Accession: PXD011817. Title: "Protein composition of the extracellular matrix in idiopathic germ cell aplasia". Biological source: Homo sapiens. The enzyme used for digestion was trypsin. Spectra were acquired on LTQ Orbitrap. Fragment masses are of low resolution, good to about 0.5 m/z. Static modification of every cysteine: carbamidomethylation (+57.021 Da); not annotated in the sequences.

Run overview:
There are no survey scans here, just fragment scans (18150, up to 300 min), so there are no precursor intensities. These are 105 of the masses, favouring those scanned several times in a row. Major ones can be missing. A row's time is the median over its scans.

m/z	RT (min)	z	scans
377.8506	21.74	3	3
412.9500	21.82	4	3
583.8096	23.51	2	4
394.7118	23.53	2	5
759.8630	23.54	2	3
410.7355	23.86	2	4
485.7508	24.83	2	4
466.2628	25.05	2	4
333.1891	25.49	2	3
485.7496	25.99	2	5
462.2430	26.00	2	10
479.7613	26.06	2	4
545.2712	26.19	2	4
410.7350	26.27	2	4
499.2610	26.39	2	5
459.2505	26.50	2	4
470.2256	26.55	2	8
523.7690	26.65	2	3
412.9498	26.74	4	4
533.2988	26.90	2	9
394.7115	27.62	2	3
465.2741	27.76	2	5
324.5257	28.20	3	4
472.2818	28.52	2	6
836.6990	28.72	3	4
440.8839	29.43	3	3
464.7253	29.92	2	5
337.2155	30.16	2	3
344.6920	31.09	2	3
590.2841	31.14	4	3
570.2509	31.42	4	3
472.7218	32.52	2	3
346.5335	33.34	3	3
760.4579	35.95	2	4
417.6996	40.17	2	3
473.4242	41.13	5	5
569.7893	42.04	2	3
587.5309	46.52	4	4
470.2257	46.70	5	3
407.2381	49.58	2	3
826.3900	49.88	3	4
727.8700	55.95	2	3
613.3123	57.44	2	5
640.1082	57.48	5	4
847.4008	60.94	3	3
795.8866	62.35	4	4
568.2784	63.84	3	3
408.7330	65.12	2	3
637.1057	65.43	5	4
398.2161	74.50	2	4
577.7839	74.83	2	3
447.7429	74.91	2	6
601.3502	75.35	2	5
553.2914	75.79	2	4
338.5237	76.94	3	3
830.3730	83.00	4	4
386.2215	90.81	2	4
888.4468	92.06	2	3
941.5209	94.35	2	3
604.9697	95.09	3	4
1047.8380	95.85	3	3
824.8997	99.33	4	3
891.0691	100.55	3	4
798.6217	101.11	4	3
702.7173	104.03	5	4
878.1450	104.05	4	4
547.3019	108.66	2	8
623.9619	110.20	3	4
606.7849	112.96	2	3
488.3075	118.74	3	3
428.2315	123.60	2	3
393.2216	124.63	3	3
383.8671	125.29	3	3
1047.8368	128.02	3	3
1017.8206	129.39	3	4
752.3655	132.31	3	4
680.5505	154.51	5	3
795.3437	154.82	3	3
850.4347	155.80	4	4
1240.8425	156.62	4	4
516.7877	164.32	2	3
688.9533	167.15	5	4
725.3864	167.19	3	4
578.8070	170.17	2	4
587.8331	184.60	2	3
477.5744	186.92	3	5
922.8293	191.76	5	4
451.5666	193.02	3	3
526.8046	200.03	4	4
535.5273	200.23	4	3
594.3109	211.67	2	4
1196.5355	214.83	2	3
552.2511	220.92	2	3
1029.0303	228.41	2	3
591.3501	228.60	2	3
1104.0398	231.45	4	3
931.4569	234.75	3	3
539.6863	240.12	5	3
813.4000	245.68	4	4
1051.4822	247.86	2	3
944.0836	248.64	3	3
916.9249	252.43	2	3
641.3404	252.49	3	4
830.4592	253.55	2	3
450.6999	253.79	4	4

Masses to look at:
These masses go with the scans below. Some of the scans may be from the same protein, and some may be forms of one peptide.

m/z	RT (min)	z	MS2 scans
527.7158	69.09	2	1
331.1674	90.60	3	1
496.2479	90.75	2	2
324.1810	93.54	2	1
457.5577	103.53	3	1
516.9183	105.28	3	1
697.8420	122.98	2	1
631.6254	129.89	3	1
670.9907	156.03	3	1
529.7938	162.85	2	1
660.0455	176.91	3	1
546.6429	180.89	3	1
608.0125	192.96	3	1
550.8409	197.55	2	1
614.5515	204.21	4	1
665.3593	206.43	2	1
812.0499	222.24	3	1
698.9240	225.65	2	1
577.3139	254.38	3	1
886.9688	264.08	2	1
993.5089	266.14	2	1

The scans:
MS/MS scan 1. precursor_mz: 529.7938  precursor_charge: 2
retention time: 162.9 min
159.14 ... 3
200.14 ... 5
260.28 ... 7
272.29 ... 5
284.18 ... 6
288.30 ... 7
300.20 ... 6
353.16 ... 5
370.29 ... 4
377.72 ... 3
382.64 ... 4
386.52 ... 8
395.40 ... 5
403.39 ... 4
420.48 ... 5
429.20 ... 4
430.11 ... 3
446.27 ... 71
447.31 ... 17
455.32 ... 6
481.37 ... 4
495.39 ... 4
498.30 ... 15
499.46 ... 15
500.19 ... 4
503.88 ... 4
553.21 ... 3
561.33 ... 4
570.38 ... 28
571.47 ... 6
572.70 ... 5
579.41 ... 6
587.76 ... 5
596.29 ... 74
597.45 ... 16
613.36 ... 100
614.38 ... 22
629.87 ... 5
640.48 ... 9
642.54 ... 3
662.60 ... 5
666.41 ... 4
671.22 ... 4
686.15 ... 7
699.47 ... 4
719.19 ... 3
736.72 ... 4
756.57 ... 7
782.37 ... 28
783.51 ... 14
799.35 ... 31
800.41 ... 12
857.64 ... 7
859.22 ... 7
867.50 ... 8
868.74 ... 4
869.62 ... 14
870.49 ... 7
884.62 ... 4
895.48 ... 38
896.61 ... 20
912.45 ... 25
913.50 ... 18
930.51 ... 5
Interpreted peaks: y2 +LK 260.28, y3 +W 446.27, y4 +D 561.33, b1 +(carb)-R 200.14, b3 +VA 370.29, b4 +Q 498.30, b5 +D 613.36, b6 +W 799.35, b7 +L 912.45, b3-NH3 353.16, b5-NH3 596.29, b6-NH3 782.37, b7-NH3 895.48, W immonium 159.14, y3 13C 447.31, b5-NH3 13C 597.45, b5 13C 614.38, b6-NH3 13C 783.51, b6 13C 800.41, b7-NH3 13C 896.61, b7 13C 913.50
ID: (carb)-RVAQDWLK
Match probability: 85%
Other candidates: something else (15%)
Source protein: MICOS complex subunit MIC60 (IMMT, Q16891)

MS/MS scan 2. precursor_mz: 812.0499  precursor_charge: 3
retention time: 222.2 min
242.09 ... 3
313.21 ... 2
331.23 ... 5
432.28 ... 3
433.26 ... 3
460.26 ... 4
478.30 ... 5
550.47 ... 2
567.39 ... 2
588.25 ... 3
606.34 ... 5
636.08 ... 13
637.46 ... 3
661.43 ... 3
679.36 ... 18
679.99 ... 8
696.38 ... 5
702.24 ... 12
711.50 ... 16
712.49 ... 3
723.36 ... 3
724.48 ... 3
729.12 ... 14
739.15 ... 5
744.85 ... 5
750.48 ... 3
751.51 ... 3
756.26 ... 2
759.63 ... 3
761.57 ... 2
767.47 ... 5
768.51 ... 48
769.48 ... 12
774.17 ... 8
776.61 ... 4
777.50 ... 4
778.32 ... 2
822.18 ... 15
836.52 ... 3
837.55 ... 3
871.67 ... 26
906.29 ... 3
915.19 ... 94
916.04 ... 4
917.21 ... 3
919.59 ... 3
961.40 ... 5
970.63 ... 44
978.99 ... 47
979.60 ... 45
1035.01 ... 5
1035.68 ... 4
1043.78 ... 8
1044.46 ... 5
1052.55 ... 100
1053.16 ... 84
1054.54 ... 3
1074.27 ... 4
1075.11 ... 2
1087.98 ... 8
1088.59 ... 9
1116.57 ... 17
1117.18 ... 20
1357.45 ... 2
Interpreted peaks: y9 1054.54, y11²⁺ +TD 636.08, y12 +S 1357.45, y12²⁺ 679.36, y13²⁺ +V 729.12, y14²⁺ +W 822.18, y15²⁺ +V 871.67, y16²⁺ +S 915.19, y17²⁺ +Q 978.99, y18²⁺ +F 1052.55, y18³⁺ 702.24, y19²⁺ +A 1087.98, y20²⁺ +G 1116.57, b4 331.23, b5 +F 478.30, b6 +Q 606.34, b14²⁺ 759.63, b3-H2O 242.09, b4-H2O 313.21, b5-H2O 460.26, b6-H2O 588.25, b9-NH3 961.40, y21³⁺ or b8-H2O 774.17
ID: DSGAFQSVWVSTDHDEIENVAK
Match probability: 99%
Other candidates: none in contention
Source protein: N-acylneuraminate cytidylyltransferase (CMAS, Q8NFW8)

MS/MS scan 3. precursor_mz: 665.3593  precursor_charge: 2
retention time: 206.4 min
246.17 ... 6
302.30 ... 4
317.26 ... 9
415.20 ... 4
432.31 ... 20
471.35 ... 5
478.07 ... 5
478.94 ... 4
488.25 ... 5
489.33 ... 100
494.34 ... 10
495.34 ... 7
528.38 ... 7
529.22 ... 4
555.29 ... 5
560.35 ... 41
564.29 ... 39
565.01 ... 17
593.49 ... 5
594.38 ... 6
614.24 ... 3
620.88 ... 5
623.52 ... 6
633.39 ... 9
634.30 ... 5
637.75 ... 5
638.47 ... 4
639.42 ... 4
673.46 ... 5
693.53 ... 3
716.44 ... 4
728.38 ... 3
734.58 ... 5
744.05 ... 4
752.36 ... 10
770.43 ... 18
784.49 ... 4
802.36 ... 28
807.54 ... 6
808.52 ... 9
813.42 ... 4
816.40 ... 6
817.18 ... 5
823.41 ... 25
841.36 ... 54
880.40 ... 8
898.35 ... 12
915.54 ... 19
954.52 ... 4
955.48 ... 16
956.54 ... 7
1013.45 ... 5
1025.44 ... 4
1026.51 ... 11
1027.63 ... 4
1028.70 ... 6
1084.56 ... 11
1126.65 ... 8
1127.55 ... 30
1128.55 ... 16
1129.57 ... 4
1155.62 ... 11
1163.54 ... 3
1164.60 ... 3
Interpreted peaks: none made
ID: no peptide assigned

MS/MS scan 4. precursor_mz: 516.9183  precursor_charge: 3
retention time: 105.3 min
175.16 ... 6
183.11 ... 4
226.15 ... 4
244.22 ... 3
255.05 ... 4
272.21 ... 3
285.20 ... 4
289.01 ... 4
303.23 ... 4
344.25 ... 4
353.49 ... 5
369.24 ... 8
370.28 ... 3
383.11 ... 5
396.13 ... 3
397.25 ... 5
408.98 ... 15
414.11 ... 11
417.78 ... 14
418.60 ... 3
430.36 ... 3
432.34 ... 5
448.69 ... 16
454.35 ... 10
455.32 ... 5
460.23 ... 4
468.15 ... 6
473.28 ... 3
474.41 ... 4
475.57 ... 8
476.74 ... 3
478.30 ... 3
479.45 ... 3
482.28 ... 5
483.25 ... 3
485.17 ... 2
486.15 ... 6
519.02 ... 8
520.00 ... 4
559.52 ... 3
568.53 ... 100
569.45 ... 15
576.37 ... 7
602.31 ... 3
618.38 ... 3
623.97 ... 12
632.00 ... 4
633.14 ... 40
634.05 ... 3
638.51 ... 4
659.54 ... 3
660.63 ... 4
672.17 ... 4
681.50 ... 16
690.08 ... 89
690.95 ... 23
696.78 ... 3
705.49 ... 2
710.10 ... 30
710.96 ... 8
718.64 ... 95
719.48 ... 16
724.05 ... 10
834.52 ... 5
Interpreted peaks: y1 +R 175.16, y2 +K 303.23, y4 +CL 576.37, y5 +E 705.49, y6 +E 834.52, y6²⁺ 417.78, y7²⁺ +D 475.57, y9²⁺ +VS 568.53, y10²⁺ +E 633.14, y11²⁺ +N 690.08, y12²⁺ +G 718.64, y6-H2O²⁺ 408.98, b11²⁺ or y10-H2O²⁺ 623.97
ID: LGNEVSDEECLKR
Match probability: 99%
Other candidates: none in contention
Source protein: N-acylneuraminate cytidylyltransferase (CMAS, Q8NFW8)

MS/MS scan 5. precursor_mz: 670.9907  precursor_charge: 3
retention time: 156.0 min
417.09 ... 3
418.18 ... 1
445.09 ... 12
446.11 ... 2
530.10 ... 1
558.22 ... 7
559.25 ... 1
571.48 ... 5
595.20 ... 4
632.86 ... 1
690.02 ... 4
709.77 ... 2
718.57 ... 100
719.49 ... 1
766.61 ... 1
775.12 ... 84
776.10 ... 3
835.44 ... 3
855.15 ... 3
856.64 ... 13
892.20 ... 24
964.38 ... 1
Interpreted peaks: y11²⁺ 690.02, y13²⁺ +LG 775.12, y14²⁺ +Y 856.64, y14³⁺ 571.48, y15²⁺ +A 892.20, y15³⁺ 595.20, b15²⁺ 855.15, b4-H2O 445.09, y12²⁺ or b13²⁺ 718.57, b4-H2O 13C 446.11
ID: EVAYLGNEVSDEECLKR
Match probability: 90%
Other candidates: none in contention
Source protein: N-acylneuraminate cytidylyltransferase (CMAS, Q8NFW8)

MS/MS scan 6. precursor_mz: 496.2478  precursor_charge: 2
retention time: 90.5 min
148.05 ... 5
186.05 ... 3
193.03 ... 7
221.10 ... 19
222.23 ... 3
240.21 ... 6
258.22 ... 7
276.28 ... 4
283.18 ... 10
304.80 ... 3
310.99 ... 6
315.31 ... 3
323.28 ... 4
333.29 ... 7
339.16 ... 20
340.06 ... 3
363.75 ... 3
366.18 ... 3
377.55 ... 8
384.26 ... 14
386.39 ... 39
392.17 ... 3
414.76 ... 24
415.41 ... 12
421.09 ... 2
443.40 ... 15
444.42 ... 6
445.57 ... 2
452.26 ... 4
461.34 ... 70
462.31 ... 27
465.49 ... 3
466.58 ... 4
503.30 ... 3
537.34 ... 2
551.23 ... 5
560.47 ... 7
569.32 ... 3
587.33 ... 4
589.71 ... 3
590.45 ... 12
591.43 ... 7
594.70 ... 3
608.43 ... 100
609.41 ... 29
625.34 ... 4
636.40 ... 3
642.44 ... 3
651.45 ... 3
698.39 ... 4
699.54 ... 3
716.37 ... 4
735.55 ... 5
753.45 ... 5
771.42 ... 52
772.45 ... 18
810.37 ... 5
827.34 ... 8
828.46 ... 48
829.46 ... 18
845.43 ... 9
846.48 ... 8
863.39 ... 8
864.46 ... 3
Interpreted peaks: y2 +EK 276.28, y4 +GK 461.34, y5 +F 608.43, y6 +Y 771.42, y6²⁺ 386.39, y7 +G 828.46, b2 +YG 221.10, b3 +Y 384.26, b6 +FGK 716.37, b7 +E 845.43, y2-H2O 258.22, y4-H2O 443.40, y5-H2O 590.45, y6-H2O 753.45, y7-H2O 810.37, b3-H2O 366.18, b6-H2O 698.39, b7-H2O 827.34, a4 503.30, y4-H2O 13C 444.42, y4 13C 462.31, y5 13C 609.41, b6-H2O 13C 699.54, y6 13C 772.45, y7 13C 829.46
ID: YGYFGKEK
Match probability: 99%
Other candidates: none in contention
Source protein: N-acylneuraminate cytidylyltransferase (CMAS, Q8NFW8)

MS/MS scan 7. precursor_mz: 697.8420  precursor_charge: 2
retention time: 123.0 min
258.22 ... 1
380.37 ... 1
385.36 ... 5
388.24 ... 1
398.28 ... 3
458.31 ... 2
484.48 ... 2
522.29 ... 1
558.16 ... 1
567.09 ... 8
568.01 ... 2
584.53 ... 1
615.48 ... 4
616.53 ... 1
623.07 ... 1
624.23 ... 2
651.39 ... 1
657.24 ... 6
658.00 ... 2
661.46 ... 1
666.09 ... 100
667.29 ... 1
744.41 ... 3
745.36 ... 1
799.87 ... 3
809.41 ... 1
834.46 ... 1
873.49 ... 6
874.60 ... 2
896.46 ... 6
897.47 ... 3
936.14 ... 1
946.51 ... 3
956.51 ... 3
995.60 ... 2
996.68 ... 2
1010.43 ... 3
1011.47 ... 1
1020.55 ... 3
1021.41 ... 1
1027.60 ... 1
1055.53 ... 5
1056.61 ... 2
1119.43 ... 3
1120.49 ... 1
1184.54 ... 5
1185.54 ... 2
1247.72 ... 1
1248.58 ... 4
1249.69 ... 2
Interpreted peaks: y8 1010.43, b3 +RLD 385.36, b5 +VM 615.48, b6 +E 744.41, b7 +E 873.49, b8 +M(ox) 1020.55, b9 +V 1119.43, b10 +E 1248.58, b5 13C 616.53, b6 13C 745.36, b7 13C 874.60, y8 13C 1011.47, b8 13C 1021.41, b9 13C 1120.49, b10 13C 1249.69
ID: RLDVMEEM(ox)VEK
Match probability: 90%
Other candidates: none in contention
Source protein: Placenta-specific protein 9 (PLAC9, Q5JTB6)

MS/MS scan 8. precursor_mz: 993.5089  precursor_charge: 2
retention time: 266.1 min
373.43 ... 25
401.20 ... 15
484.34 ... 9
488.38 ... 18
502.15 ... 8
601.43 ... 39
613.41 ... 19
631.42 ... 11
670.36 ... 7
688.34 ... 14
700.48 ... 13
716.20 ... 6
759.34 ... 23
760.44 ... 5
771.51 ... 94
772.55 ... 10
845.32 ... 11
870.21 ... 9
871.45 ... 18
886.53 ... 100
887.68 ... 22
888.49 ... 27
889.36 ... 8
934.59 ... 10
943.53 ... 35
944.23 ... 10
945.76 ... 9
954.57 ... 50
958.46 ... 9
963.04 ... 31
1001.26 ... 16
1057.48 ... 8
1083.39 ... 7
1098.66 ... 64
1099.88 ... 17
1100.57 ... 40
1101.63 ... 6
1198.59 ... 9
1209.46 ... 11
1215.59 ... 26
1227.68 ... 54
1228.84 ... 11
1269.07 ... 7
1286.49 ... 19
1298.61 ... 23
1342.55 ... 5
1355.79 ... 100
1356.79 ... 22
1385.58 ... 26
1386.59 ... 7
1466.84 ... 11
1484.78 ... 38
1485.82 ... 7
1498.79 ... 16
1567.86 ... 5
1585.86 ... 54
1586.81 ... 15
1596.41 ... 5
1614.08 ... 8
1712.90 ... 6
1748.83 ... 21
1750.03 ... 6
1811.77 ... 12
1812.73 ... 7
Interpreted peaks: y3 +ILR 401.20, y4 +S 488.38, y8 958.46, y11 +HM(ox)I 1355.79, y12 +E 1484.78, b4 502.15, b5 +E 631.42, b11²⁺ 700.48, b12 +V 1498.79, b13 +S 1585.86, b15 +IL 1811.77, y12-H2O 1466.84, b4-H2O 484.34, b5-H2O 613.41, b13-H2O 1567.86, y11 13C 1356.79, y12 13C 1485.82, b13 13C 1586.81, b15 13C 1812.73
ID: CRGKEHM(ox)IQNEVSILR
Match probability: 98%
Other candidates: none in contention
Source protein: Serine/threonine-protein kinase DCLK1 (DCLK1, O15075)

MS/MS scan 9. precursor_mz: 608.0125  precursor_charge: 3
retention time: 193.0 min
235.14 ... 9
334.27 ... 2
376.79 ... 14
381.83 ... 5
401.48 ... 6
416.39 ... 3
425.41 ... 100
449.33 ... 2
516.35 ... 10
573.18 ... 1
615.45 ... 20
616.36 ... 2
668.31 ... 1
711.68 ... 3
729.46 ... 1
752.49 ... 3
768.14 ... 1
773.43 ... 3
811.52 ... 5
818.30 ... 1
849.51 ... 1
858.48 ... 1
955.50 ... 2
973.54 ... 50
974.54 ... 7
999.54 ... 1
Interpreted peaks: y4 516.35, y5 +V 615.45, y6 +H 752.49, y6²⁺ 376.79, y7 +P 849.51, y7²⁺ 425.41, y14²⁺ 811.52, b7 729.46, b8 +E 858.48, b9 +D 973.54, b9 13C 974.54
ID: SLSLSKLEDPHVDIIR
Match probability: 99%
Other candidates: none in contention
Source protein: Transmembrane protein 43 (TMEM43, Q9BTV4)

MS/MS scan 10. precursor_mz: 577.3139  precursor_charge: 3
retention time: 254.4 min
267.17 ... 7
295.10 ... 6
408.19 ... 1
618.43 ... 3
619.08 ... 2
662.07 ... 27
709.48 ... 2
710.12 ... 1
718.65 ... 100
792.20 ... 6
Interpreted peaks: y11²⁺ 618.43, y13²⁺ +LS 718.65, b2 +FF 295.10, y13-H2O²⁺ 709.48, a2 267.17, y12²⁺ or b12²⁺ 662.07
ID: FFLSSGLIDKVDNFK
Match probability: 90%
Other candidates: none in contention
Source protein: Transmembrane protein 43 (TMEM43, Q9BTV4)

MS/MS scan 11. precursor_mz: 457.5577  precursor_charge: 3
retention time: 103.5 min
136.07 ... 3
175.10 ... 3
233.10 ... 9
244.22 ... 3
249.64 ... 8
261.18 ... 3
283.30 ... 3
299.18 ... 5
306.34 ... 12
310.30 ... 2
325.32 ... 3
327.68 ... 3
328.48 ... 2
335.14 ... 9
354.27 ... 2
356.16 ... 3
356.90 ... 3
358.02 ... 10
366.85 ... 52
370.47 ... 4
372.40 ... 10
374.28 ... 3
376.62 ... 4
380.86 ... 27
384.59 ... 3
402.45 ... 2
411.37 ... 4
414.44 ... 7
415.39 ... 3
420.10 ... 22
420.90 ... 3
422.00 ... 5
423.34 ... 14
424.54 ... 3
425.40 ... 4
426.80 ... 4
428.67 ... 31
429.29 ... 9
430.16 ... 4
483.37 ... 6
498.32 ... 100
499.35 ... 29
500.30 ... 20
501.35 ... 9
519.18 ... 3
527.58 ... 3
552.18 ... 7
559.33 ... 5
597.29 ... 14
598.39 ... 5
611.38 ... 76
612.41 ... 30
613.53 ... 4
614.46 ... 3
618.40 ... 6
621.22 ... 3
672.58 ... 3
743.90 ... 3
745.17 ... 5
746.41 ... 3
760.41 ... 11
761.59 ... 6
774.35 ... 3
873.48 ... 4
Interpreted peaks: y1 +R 175.10, y2 +C 335.14, y3 +Y 498.32, y3²⁺ 249.64, y4 +L 611.38, y4²⁺ 306.34, y5 +Y 774.35, b5 597.29, b5²⁺ 299.18, b6 +Y 760.41, b6²⁺ 380.86, b7 +L 873.48, b3-H2O 354.27, b3 or b6-NH3²⁺ 372.40, b7-H2O²⁺ or b7-NH3²⁺ 428.67, Y immonium 136.07, y3 13C 499.35, b5 13C 598.39, y4 13C 612.41, b6 13C 761.59
ID: KNEQPYLYCR
Match probability: 99%
Other candidates: none in contention
Source protein: Beta-defensin 119 (DEFB119, Q8N690)

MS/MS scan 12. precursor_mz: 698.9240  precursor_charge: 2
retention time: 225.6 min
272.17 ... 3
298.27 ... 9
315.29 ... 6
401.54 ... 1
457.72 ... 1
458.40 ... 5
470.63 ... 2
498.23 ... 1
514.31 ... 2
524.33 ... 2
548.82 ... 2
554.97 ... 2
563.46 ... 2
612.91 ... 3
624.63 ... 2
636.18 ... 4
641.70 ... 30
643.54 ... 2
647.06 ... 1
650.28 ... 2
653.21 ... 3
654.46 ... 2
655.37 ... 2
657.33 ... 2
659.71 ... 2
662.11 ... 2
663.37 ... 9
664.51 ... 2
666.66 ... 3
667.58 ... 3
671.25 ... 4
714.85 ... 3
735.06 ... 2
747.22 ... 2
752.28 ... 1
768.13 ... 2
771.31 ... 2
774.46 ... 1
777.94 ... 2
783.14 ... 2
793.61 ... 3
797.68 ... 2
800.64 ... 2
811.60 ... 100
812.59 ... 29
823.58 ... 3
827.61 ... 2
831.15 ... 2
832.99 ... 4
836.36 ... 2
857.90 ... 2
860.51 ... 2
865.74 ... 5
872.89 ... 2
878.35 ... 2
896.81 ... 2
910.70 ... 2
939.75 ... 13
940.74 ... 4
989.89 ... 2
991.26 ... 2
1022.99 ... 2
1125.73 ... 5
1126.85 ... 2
Interpreted peaks: none made
ID: no reliable match

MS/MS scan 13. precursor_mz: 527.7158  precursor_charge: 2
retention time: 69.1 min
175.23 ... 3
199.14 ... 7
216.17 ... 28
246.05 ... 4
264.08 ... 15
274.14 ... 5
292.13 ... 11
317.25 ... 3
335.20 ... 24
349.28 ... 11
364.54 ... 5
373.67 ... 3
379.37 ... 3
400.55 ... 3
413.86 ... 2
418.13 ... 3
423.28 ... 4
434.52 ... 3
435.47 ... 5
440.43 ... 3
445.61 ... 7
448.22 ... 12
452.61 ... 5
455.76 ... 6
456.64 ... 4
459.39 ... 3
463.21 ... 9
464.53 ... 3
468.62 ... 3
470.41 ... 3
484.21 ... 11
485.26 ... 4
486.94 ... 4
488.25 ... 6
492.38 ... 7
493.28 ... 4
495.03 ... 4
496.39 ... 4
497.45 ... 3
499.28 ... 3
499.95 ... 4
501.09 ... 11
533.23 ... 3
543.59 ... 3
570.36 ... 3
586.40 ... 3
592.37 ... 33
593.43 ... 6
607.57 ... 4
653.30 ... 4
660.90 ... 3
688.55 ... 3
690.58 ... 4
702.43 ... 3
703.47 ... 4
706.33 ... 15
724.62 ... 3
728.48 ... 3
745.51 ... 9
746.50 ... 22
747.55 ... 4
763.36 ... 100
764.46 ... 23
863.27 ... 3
Interpreted peaks: y1 +R 175.23, y2 +C 335.20, y3 +I 448.22, y5 +SG 592.37, y6 +N 706.33, y7 +G 763.36, b2 +CM 292.13, b3 +G 349.28, b4 +N 463.21, y4-NH3 488.25, b2-H2O 274.14, b5-NH3 533.23, b8-NH3 863.27, a2 264.08, y5 13C 593.43, y7 13C 764.46
ID: CMGNSGICR
Match probability: 99%
Other candidates: none in contention
Source protein: Beta-defensin 119 (DEFB119, Q8N690)

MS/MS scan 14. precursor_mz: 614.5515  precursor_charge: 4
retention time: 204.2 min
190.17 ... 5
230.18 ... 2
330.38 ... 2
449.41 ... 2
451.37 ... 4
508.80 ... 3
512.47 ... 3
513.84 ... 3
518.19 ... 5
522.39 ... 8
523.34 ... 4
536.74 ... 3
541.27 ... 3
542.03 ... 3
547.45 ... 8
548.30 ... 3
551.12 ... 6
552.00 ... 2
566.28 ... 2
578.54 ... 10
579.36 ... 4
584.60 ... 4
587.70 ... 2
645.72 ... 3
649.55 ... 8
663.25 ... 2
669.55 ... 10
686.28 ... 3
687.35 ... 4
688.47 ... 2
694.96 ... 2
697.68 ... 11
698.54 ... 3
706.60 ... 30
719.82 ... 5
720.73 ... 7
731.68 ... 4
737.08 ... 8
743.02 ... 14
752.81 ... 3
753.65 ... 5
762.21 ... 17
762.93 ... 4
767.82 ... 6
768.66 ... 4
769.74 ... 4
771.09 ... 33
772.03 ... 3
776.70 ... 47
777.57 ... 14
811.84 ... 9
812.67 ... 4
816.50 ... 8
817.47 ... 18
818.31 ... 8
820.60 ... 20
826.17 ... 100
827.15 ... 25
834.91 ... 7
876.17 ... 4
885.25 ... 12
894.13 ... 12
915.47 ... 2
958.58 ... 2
Interpreted peaks: y3 +YLR 451.37, y4 +A 522.39, y5 +F 669.55, y10²⁺ 649.55, y11²⁺ +N 706.60, y12²⁺ +E 771.09, y18³⁺ 743.02, b2 +TK 230.18, b6 687.35, b7 +E 816.50, b8 +V 915.47, b15²⁺ 894.13, y13²⁺ or b14-H2O²⁺ 820.60, y14²⁺ or b15-H2O²⁺ 885.25, y4 13C 523.34, b6 13C 688.47
ID: TKWGTIEVENTTHCEFAYLR
Match probability: 99%
Other candidates: none in contention
Source protein: Septin-9 (SEPTIN9, Q9UHD8)

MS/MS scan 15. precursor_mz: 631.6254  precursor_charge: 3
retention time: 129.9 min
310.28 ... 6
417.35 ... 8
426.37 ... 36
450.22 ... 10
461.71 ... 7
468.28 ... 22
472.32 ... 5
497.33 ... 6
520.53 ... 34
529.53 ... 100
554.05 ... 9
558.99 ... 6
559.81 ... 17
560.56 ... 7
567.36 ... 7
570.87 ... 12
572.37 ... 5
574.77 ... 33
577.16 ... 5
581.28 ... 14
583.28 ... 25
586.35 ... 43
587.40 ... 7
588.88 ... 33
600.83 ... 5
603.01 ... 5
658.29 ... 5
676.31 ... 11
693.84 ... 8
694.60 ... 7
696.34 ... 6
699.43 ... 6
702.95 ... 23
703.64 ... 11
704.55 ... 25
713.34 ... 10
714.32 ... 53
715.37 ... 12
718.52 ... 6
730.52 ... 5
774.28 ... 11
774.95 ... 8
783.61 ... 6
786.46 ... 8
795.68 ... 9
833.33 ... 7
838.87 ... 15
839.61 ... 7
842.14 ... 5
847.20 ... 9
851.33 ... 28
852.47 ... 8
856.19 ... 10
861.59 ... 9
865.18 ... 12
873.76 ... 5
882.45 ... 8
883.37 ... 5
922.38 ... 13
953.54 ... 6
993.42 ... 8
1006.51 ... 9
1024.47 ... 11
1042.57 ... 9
Interpreted peaks: y2 +YK 310.28, y4 +GT 468.28, y5 +D 583.28, y6 +M 714.32, y7 +H 851.33, y7²⁺ 426.37, y8 +A 922.38, y8²⁺ 461.71, y9 +A 993.42, y9²⁺ 497.33, y10²⁺ +F 570.87, y12²⁺ +YT 702.95, y14²⁺ +GK 795.68, y15²⁺ +S 838.87, y15³⁺ 559.81, y16³⁺ +S 588.88, b10 1042.57, b13²⁺ +HMD 713.34, y4-H2O 450.22, y6-H2O 696.34, y7-H2O 833.33, y12-H2O²⁺ 693.84, y14-H2O²⁺ 786.46, b9-H2O 953.54, b10-H2O 1024.47, b11-H2O²⁺ 581.28, b13-H2O²⁺ 704.55, y16²⁺ or b8-H2O 882.45, y6 13C 715.37, y7 13C 852.47
ID: ESSGKYTFAAHMDGTYK
Match probability: 99%
Other candidates: none in contention
Source protein: Transmembrane emp24 domain-containing protein 2 (TMED2, Q15363)

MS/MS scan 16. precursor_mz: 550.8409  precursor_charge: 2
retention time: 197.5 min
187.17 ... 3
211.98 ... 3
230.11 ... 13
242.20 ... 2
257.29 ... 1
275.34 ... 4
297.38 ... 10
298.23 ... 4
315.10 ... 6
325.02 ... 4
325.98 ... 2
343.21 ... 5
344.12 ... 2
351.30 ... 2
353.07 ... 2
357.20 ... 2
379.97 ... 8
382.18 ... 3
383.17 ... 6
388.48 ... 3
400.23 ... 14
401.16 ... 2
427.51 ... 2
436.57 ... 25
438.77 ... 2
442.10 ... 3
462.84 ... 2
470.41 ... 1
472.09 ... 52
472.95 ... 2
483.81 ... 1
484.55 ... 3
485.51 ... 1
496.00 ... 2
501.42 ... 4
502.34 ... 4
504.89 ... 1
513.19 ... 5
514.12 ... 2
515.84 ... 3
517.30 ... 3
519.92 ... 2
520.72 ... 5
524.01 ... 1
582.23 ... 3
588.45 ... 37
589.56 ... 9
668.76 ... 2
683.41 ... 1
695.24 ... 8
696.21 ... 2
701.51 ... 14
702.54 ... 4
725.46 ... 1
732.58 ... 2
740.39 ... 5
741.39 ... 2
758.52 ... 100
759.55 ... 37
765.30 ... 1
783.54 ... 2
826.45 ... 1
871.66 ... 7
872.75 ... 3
Interpreted peaks: y2 +KK 275.34, y3 +L 388.48, y4 +L 501.42, y5 +S 588.45, y6 +I 701.51, y7 +G 758.52, y7²⁺ 379.97, y8 +I 871.66, y8²⁺ 436.57, y9²⁺ +A 472.09, b2 +(carb)-DA 230.11, b3 +I 343.21, b4 +G 400.23, b5 +I 513.19, b4-H2O 382.18, b6-H2O 582.23, b4 13C 401.16, b5 13C 514.12, y5 13C 589.56, y6 13C 702.54, y7 13C 759.55, y8 13C 872.75
ID: (carb)-DAIGISLLKK
Match probability: 85%
Other candidates: something else (15%)
Source protein: N-acylneuraminate cytidylyltransferase (CMAS, Q8NFW8)

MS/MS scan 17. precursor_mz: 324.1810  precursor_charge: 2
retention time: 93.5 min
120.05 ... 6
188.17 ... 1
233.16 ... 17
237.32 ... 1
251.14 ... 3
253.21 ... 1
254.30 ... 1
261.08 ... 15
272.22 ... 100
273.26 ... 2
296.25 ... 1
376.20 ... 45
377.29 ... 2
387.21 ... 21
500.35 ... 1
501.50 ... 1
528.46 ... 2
Interpreted peaks: y4 376.20, b3 +TVA 272.22, y4 13C 377.29
ID: TVASGGR
Match probability: 40%
Other candidates: something else (60%)
Source protein: Unconventional myosin-Ig (MYO1G, B0I1T2), if the peptide is right

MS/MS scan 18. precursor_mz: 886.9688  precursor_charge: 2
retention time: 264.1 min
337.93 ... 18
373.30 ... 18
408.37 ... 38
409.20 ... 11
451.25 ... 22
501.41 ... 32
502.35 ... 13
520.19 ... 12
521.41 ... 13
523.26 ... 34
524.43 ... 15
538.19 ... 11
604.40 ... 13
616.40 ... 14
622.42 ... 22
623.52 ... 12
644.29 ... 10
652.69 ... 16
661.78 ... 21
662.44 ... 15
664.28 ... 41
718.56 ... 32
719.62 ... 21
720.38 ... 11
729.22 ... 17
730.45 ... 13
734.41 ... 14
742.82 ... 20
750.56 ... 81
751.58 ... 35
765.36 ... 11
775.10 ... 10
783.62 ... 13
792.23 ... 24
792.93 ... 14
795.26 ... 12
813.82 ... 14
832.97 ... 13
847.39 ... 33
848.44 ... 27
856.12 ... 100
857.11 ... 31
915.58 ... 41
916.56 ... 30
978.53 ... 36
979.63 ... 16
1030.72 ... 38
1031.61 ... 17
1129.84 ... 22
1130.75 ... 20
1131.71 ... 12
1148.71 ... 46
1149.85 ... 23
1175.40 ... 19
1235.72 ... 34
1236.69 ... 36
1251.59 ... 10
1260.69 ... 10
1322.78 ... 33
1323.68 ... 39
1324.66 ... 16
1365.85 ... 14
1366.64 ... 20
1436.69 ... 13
Interpreted peaks: y3 +NFK 408.37, y4 +D 523.26, y5 +V 622.42, y6 +K 750.56, y8 +ID 978.53, y10 +GL 1148.71, y11 +S 1235.72, y12 +S 1322.78, y13²⁺ +L 718.56, y14²⁺ +F 792.23, b3 +(carb)-FFL 451.25, b4 +S 538.19, b12 1365.85, y5-H2O 604.40, b4-H2O 520.19, b6-H2O 664.28, y3 13C 409.20, y4 13C 524.43, y5 13C 623.52, y6 13C 751.58, y8 13C 979.63, y10 13C 1149.85
ID: (carb)-FFLSSGLIDKVDNFK
Match probability: 90%
Other candidates: none in contention
Source protein: Transmembrane protein 43 (TMEM43, Q9BTV4)

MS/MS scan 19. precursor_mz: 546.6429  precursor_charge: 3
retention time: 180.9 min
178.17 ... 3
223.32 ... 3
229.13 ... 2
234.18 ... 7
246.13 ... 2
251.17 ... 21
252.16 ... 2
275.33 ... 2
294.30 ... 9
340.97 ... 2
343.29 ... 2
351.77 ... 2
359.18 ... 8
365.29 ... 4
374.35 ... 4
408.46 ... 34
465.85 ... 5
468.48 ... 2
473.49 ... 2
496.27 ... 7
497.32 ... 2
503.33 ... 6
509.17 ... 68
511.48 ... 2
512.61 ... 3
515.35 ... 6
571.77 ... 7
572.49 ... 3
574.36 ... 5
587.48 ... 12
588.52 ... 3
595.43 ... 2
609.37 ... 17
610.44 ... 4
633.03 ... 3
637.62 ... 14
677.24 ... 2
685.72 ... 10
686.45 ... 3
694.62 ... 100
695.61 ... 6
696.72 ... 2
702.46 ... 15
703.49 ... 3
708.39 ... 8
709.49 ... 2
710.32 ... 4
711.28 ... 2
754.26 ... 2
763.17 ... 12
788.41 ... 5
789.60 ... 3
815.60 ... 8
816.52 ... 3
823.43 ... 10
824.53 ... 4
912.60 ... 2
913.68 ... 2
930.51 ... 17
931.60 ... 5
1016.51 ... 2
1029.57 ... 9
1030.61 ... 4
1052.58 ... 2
Interpreted peaks: y2 +KK 275.33, y3 +V 374.35, y4 +V 473.49, y5 +N 587.48, y5²⁺ 294.30, y6 +D 702.46, y6²⁺ 351.77, y7 +L 815.60, y7²⁺ 408.46, y8 +D 930.51, y8²⁺ 465.85, y9 +V 1029.57, y9²⁺ 515.35, y10²⁺ +I 571.77, y11²⁺ +M 637.62, y12²⁺ +N 694.62, y13²⁺ +H 763.17, y13³⁺ 509.17, b2 +LH 251.17, b3 +N 365.29, b4 +M 496.27, b5 +I 609.37, b6 +V 708.39, b7 +D 823.43, b11²⁺ 633.03, y12-H2O²⁺ or y12-NH3²⁺ 685.72, b4 13C 497.32, y5 13C 588.52, b5 13C 610.44, y6 13C 703.49, b6 13C 709.49, y7 13C 816.52, b7 13C 824.53, y8 13C 931.60, y9 13C 1030.61
ID: LHNMIVDLDNVVKK
Match probability: 99%
Other candidates: none in contention
Source protein: MICOS complex subunit MIC60 (IMMT, Q16891)

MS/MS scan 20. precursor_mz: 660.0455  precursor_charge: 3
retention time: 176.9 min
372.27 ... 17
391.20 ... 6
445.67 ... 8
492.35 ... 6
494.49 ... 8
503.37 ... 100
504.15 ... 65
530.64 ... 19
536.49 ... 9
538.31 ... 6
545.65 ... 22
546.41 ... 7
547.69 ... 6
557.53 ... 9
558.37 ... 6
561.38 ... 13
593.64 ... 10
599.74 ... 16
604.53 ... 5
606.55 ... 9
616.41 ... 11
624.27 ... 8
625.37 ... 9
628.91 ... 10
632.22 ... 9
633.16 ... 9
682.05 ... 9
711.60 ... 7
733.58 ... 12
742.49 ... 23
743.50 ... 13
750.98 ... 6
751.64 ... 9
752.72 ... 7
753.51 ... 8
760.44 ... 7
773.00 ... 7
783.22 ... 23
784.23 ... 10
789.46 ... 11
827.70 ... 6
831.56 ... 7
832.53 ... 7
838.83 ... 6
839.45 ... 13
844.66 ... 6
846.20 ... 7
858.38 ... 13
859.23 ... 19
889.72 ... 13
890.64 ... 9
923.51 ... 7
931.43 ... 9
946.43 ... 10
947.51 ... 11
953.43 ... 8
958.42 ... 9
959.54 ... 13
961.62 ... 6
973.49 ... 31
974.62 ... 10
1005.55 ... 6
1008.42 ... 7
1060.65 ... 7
Compared with scan 9, this peptide measures about 156.10 Da heavier. Recurring here: that scan's b8 and b9. Shifted by that mass, divided by the ion's charge: that scan's y7 to 1005.55 (y8 here), y7²⁺ to 503.37 (y8²⁺ here), y14²⁺ to 889.72 (y15²⁺ here).
Interpreted peaks: y4 557.53, y8 1005.55, y8²⁺ 503.37, y10²⁺ +ED 625.37, y11²⁺ +L 682.05, y13²⁺ +SK 789.46, y14²⁺ +L 846.20, y15²⁺ +S 889.72, y15³⁺ 593.64, y16²⁺ +L 946.43, b6 616.41, b8 +LE 858.38, b9 +D 973.49, b11²⁺ +PH 604.53, y6-H2O 753.51, b9 13C 974.62
ID: SLSLSKLEDPHVDIIRR
Match probability: 99%
Other candidates: none in contention
Source protein: Transmembrane protein 43 (TMEM43, Q9BTV4)

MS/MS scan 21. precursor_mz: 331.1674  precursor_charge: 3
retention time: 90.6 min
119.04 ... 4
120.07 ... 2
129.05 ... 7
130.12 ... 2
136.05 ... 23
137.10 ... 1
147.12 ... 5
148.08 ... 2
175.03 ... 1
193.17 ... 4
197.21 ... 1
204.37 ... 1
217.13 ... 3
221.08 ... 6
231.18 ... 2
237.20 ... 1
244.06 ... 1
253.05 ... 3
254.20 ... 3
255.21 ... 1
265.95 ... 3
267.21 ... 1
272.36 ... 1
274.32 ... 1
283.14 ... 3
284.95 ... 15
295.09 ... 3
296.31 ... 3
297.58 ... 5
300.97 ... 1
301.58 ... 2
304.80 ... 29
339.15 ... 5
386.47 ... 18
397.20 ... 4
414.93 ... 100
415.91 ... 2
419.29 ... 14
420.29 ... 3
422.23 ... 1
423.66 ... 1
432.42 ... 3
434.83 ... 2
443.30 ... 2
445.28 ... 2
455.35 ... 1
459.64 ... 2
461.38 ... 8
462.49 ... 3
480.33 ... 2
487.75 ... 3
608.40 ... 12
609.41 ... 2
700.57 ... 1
The same neutral mass as scan 6, in a different charge state and at about the same time. Recurring here: that scan's b2, y4, y5 and y6²⁺.
Interpreted peaks: y1 +K 147.12, y4 +GKE 461.38, y5 +F 608.40, y5²⁺ 304.80, y6²⁺ +Y 386.47, y7²⁺ +G 414.93, b2 +YG 221.08, a2 193.17, Y immonium 136.05, y4 13C 462.49, y5 13C 609.41
ID: YGYFGKEK
Match probability: 90%
Other candidates: none in contention
Source protein: N-acylneuraminate cytidylyltransferase (CMAS, Q8NFW8)

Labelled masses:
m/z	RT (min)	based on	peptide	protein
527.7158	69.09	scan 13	CMGNSGICR	DEFB119
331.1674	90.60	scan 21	YGYFGKEK	CMAS
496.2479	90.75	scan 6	YGYFGKEK	CMAS
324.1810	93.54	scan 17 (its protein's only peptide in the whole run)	TVASGGR (only a guess)	MYO1G, if the peptide is right (rests on one peptide)
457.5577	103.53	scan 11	KNEQPYLYCR	DEFB119
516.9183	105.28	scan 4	LGNEVSDEECLKR	CMAS
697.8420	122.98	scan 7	RLDVMEEM(ox)VEK	PLAC9
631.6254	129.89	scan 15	ESSGKYTFAAHMDGTYK	TMED2
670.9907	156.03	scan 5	EVAYLGNEVSDEECLKR	CMAS
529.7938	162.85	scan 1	(carb)-RVAQDWLK	IMMT
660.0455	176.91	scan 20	SLSLSKLEDPHVDIIRR	TMEM43
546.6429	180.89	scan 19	LHNMIVDLDNVVKK	IMMT
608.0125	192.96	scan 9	SLSLSKLEDPHVDIIR	TMEM43
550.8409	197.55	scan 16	(carb)-DAIGISLLKK	CMAS
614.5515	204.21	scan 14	TKWGTIEVENTTHCEFAYLR	SEPTIN9
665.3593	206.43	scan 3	unknown	-
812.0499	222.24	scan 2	DSGAFQSVWVSTDHDEIENVAK	CMAS
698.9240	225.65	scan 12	unknown	-
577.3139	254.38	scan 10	FFLSSGLIDKVDNFK	TMEM43
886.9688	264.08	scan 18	(carb)-FFLSSGLIDKVDNFK	TMEM43
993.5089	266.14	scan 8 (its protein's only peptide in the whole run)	CRGKEHM(ox)IQNEVSILR	DCLK1 (rests on one peptide)

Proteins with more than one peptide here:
- Scans 1 and 19: 2 peptides of MICOS complex subunit MIC60 (IMMT, Q16891). These scans cover residues 331-344 and 719-726 of its 758 residues.
- Scans 2, 4, 5, 6, 16 and 21: 5 peptides of N-acylneuraminate cytidylyltransferase (CMAS, Q8NFW8). These scans cover residues 81-102, 264-271, 307-316 and 367-383 of its 434 residues.
- Scans 9, 10, 18 and 20: 3 peptides of Transmembrane protein 43 (TMEM43, Q9BTV4). These scans cover residues 190-221 of its 400 residues.
- Scans 11 and 13: 2 peptides of Beta-defensin 119 (DEFB119, Q8N690). These scans cover residues 28-36 and 41-50 of its 84 residues.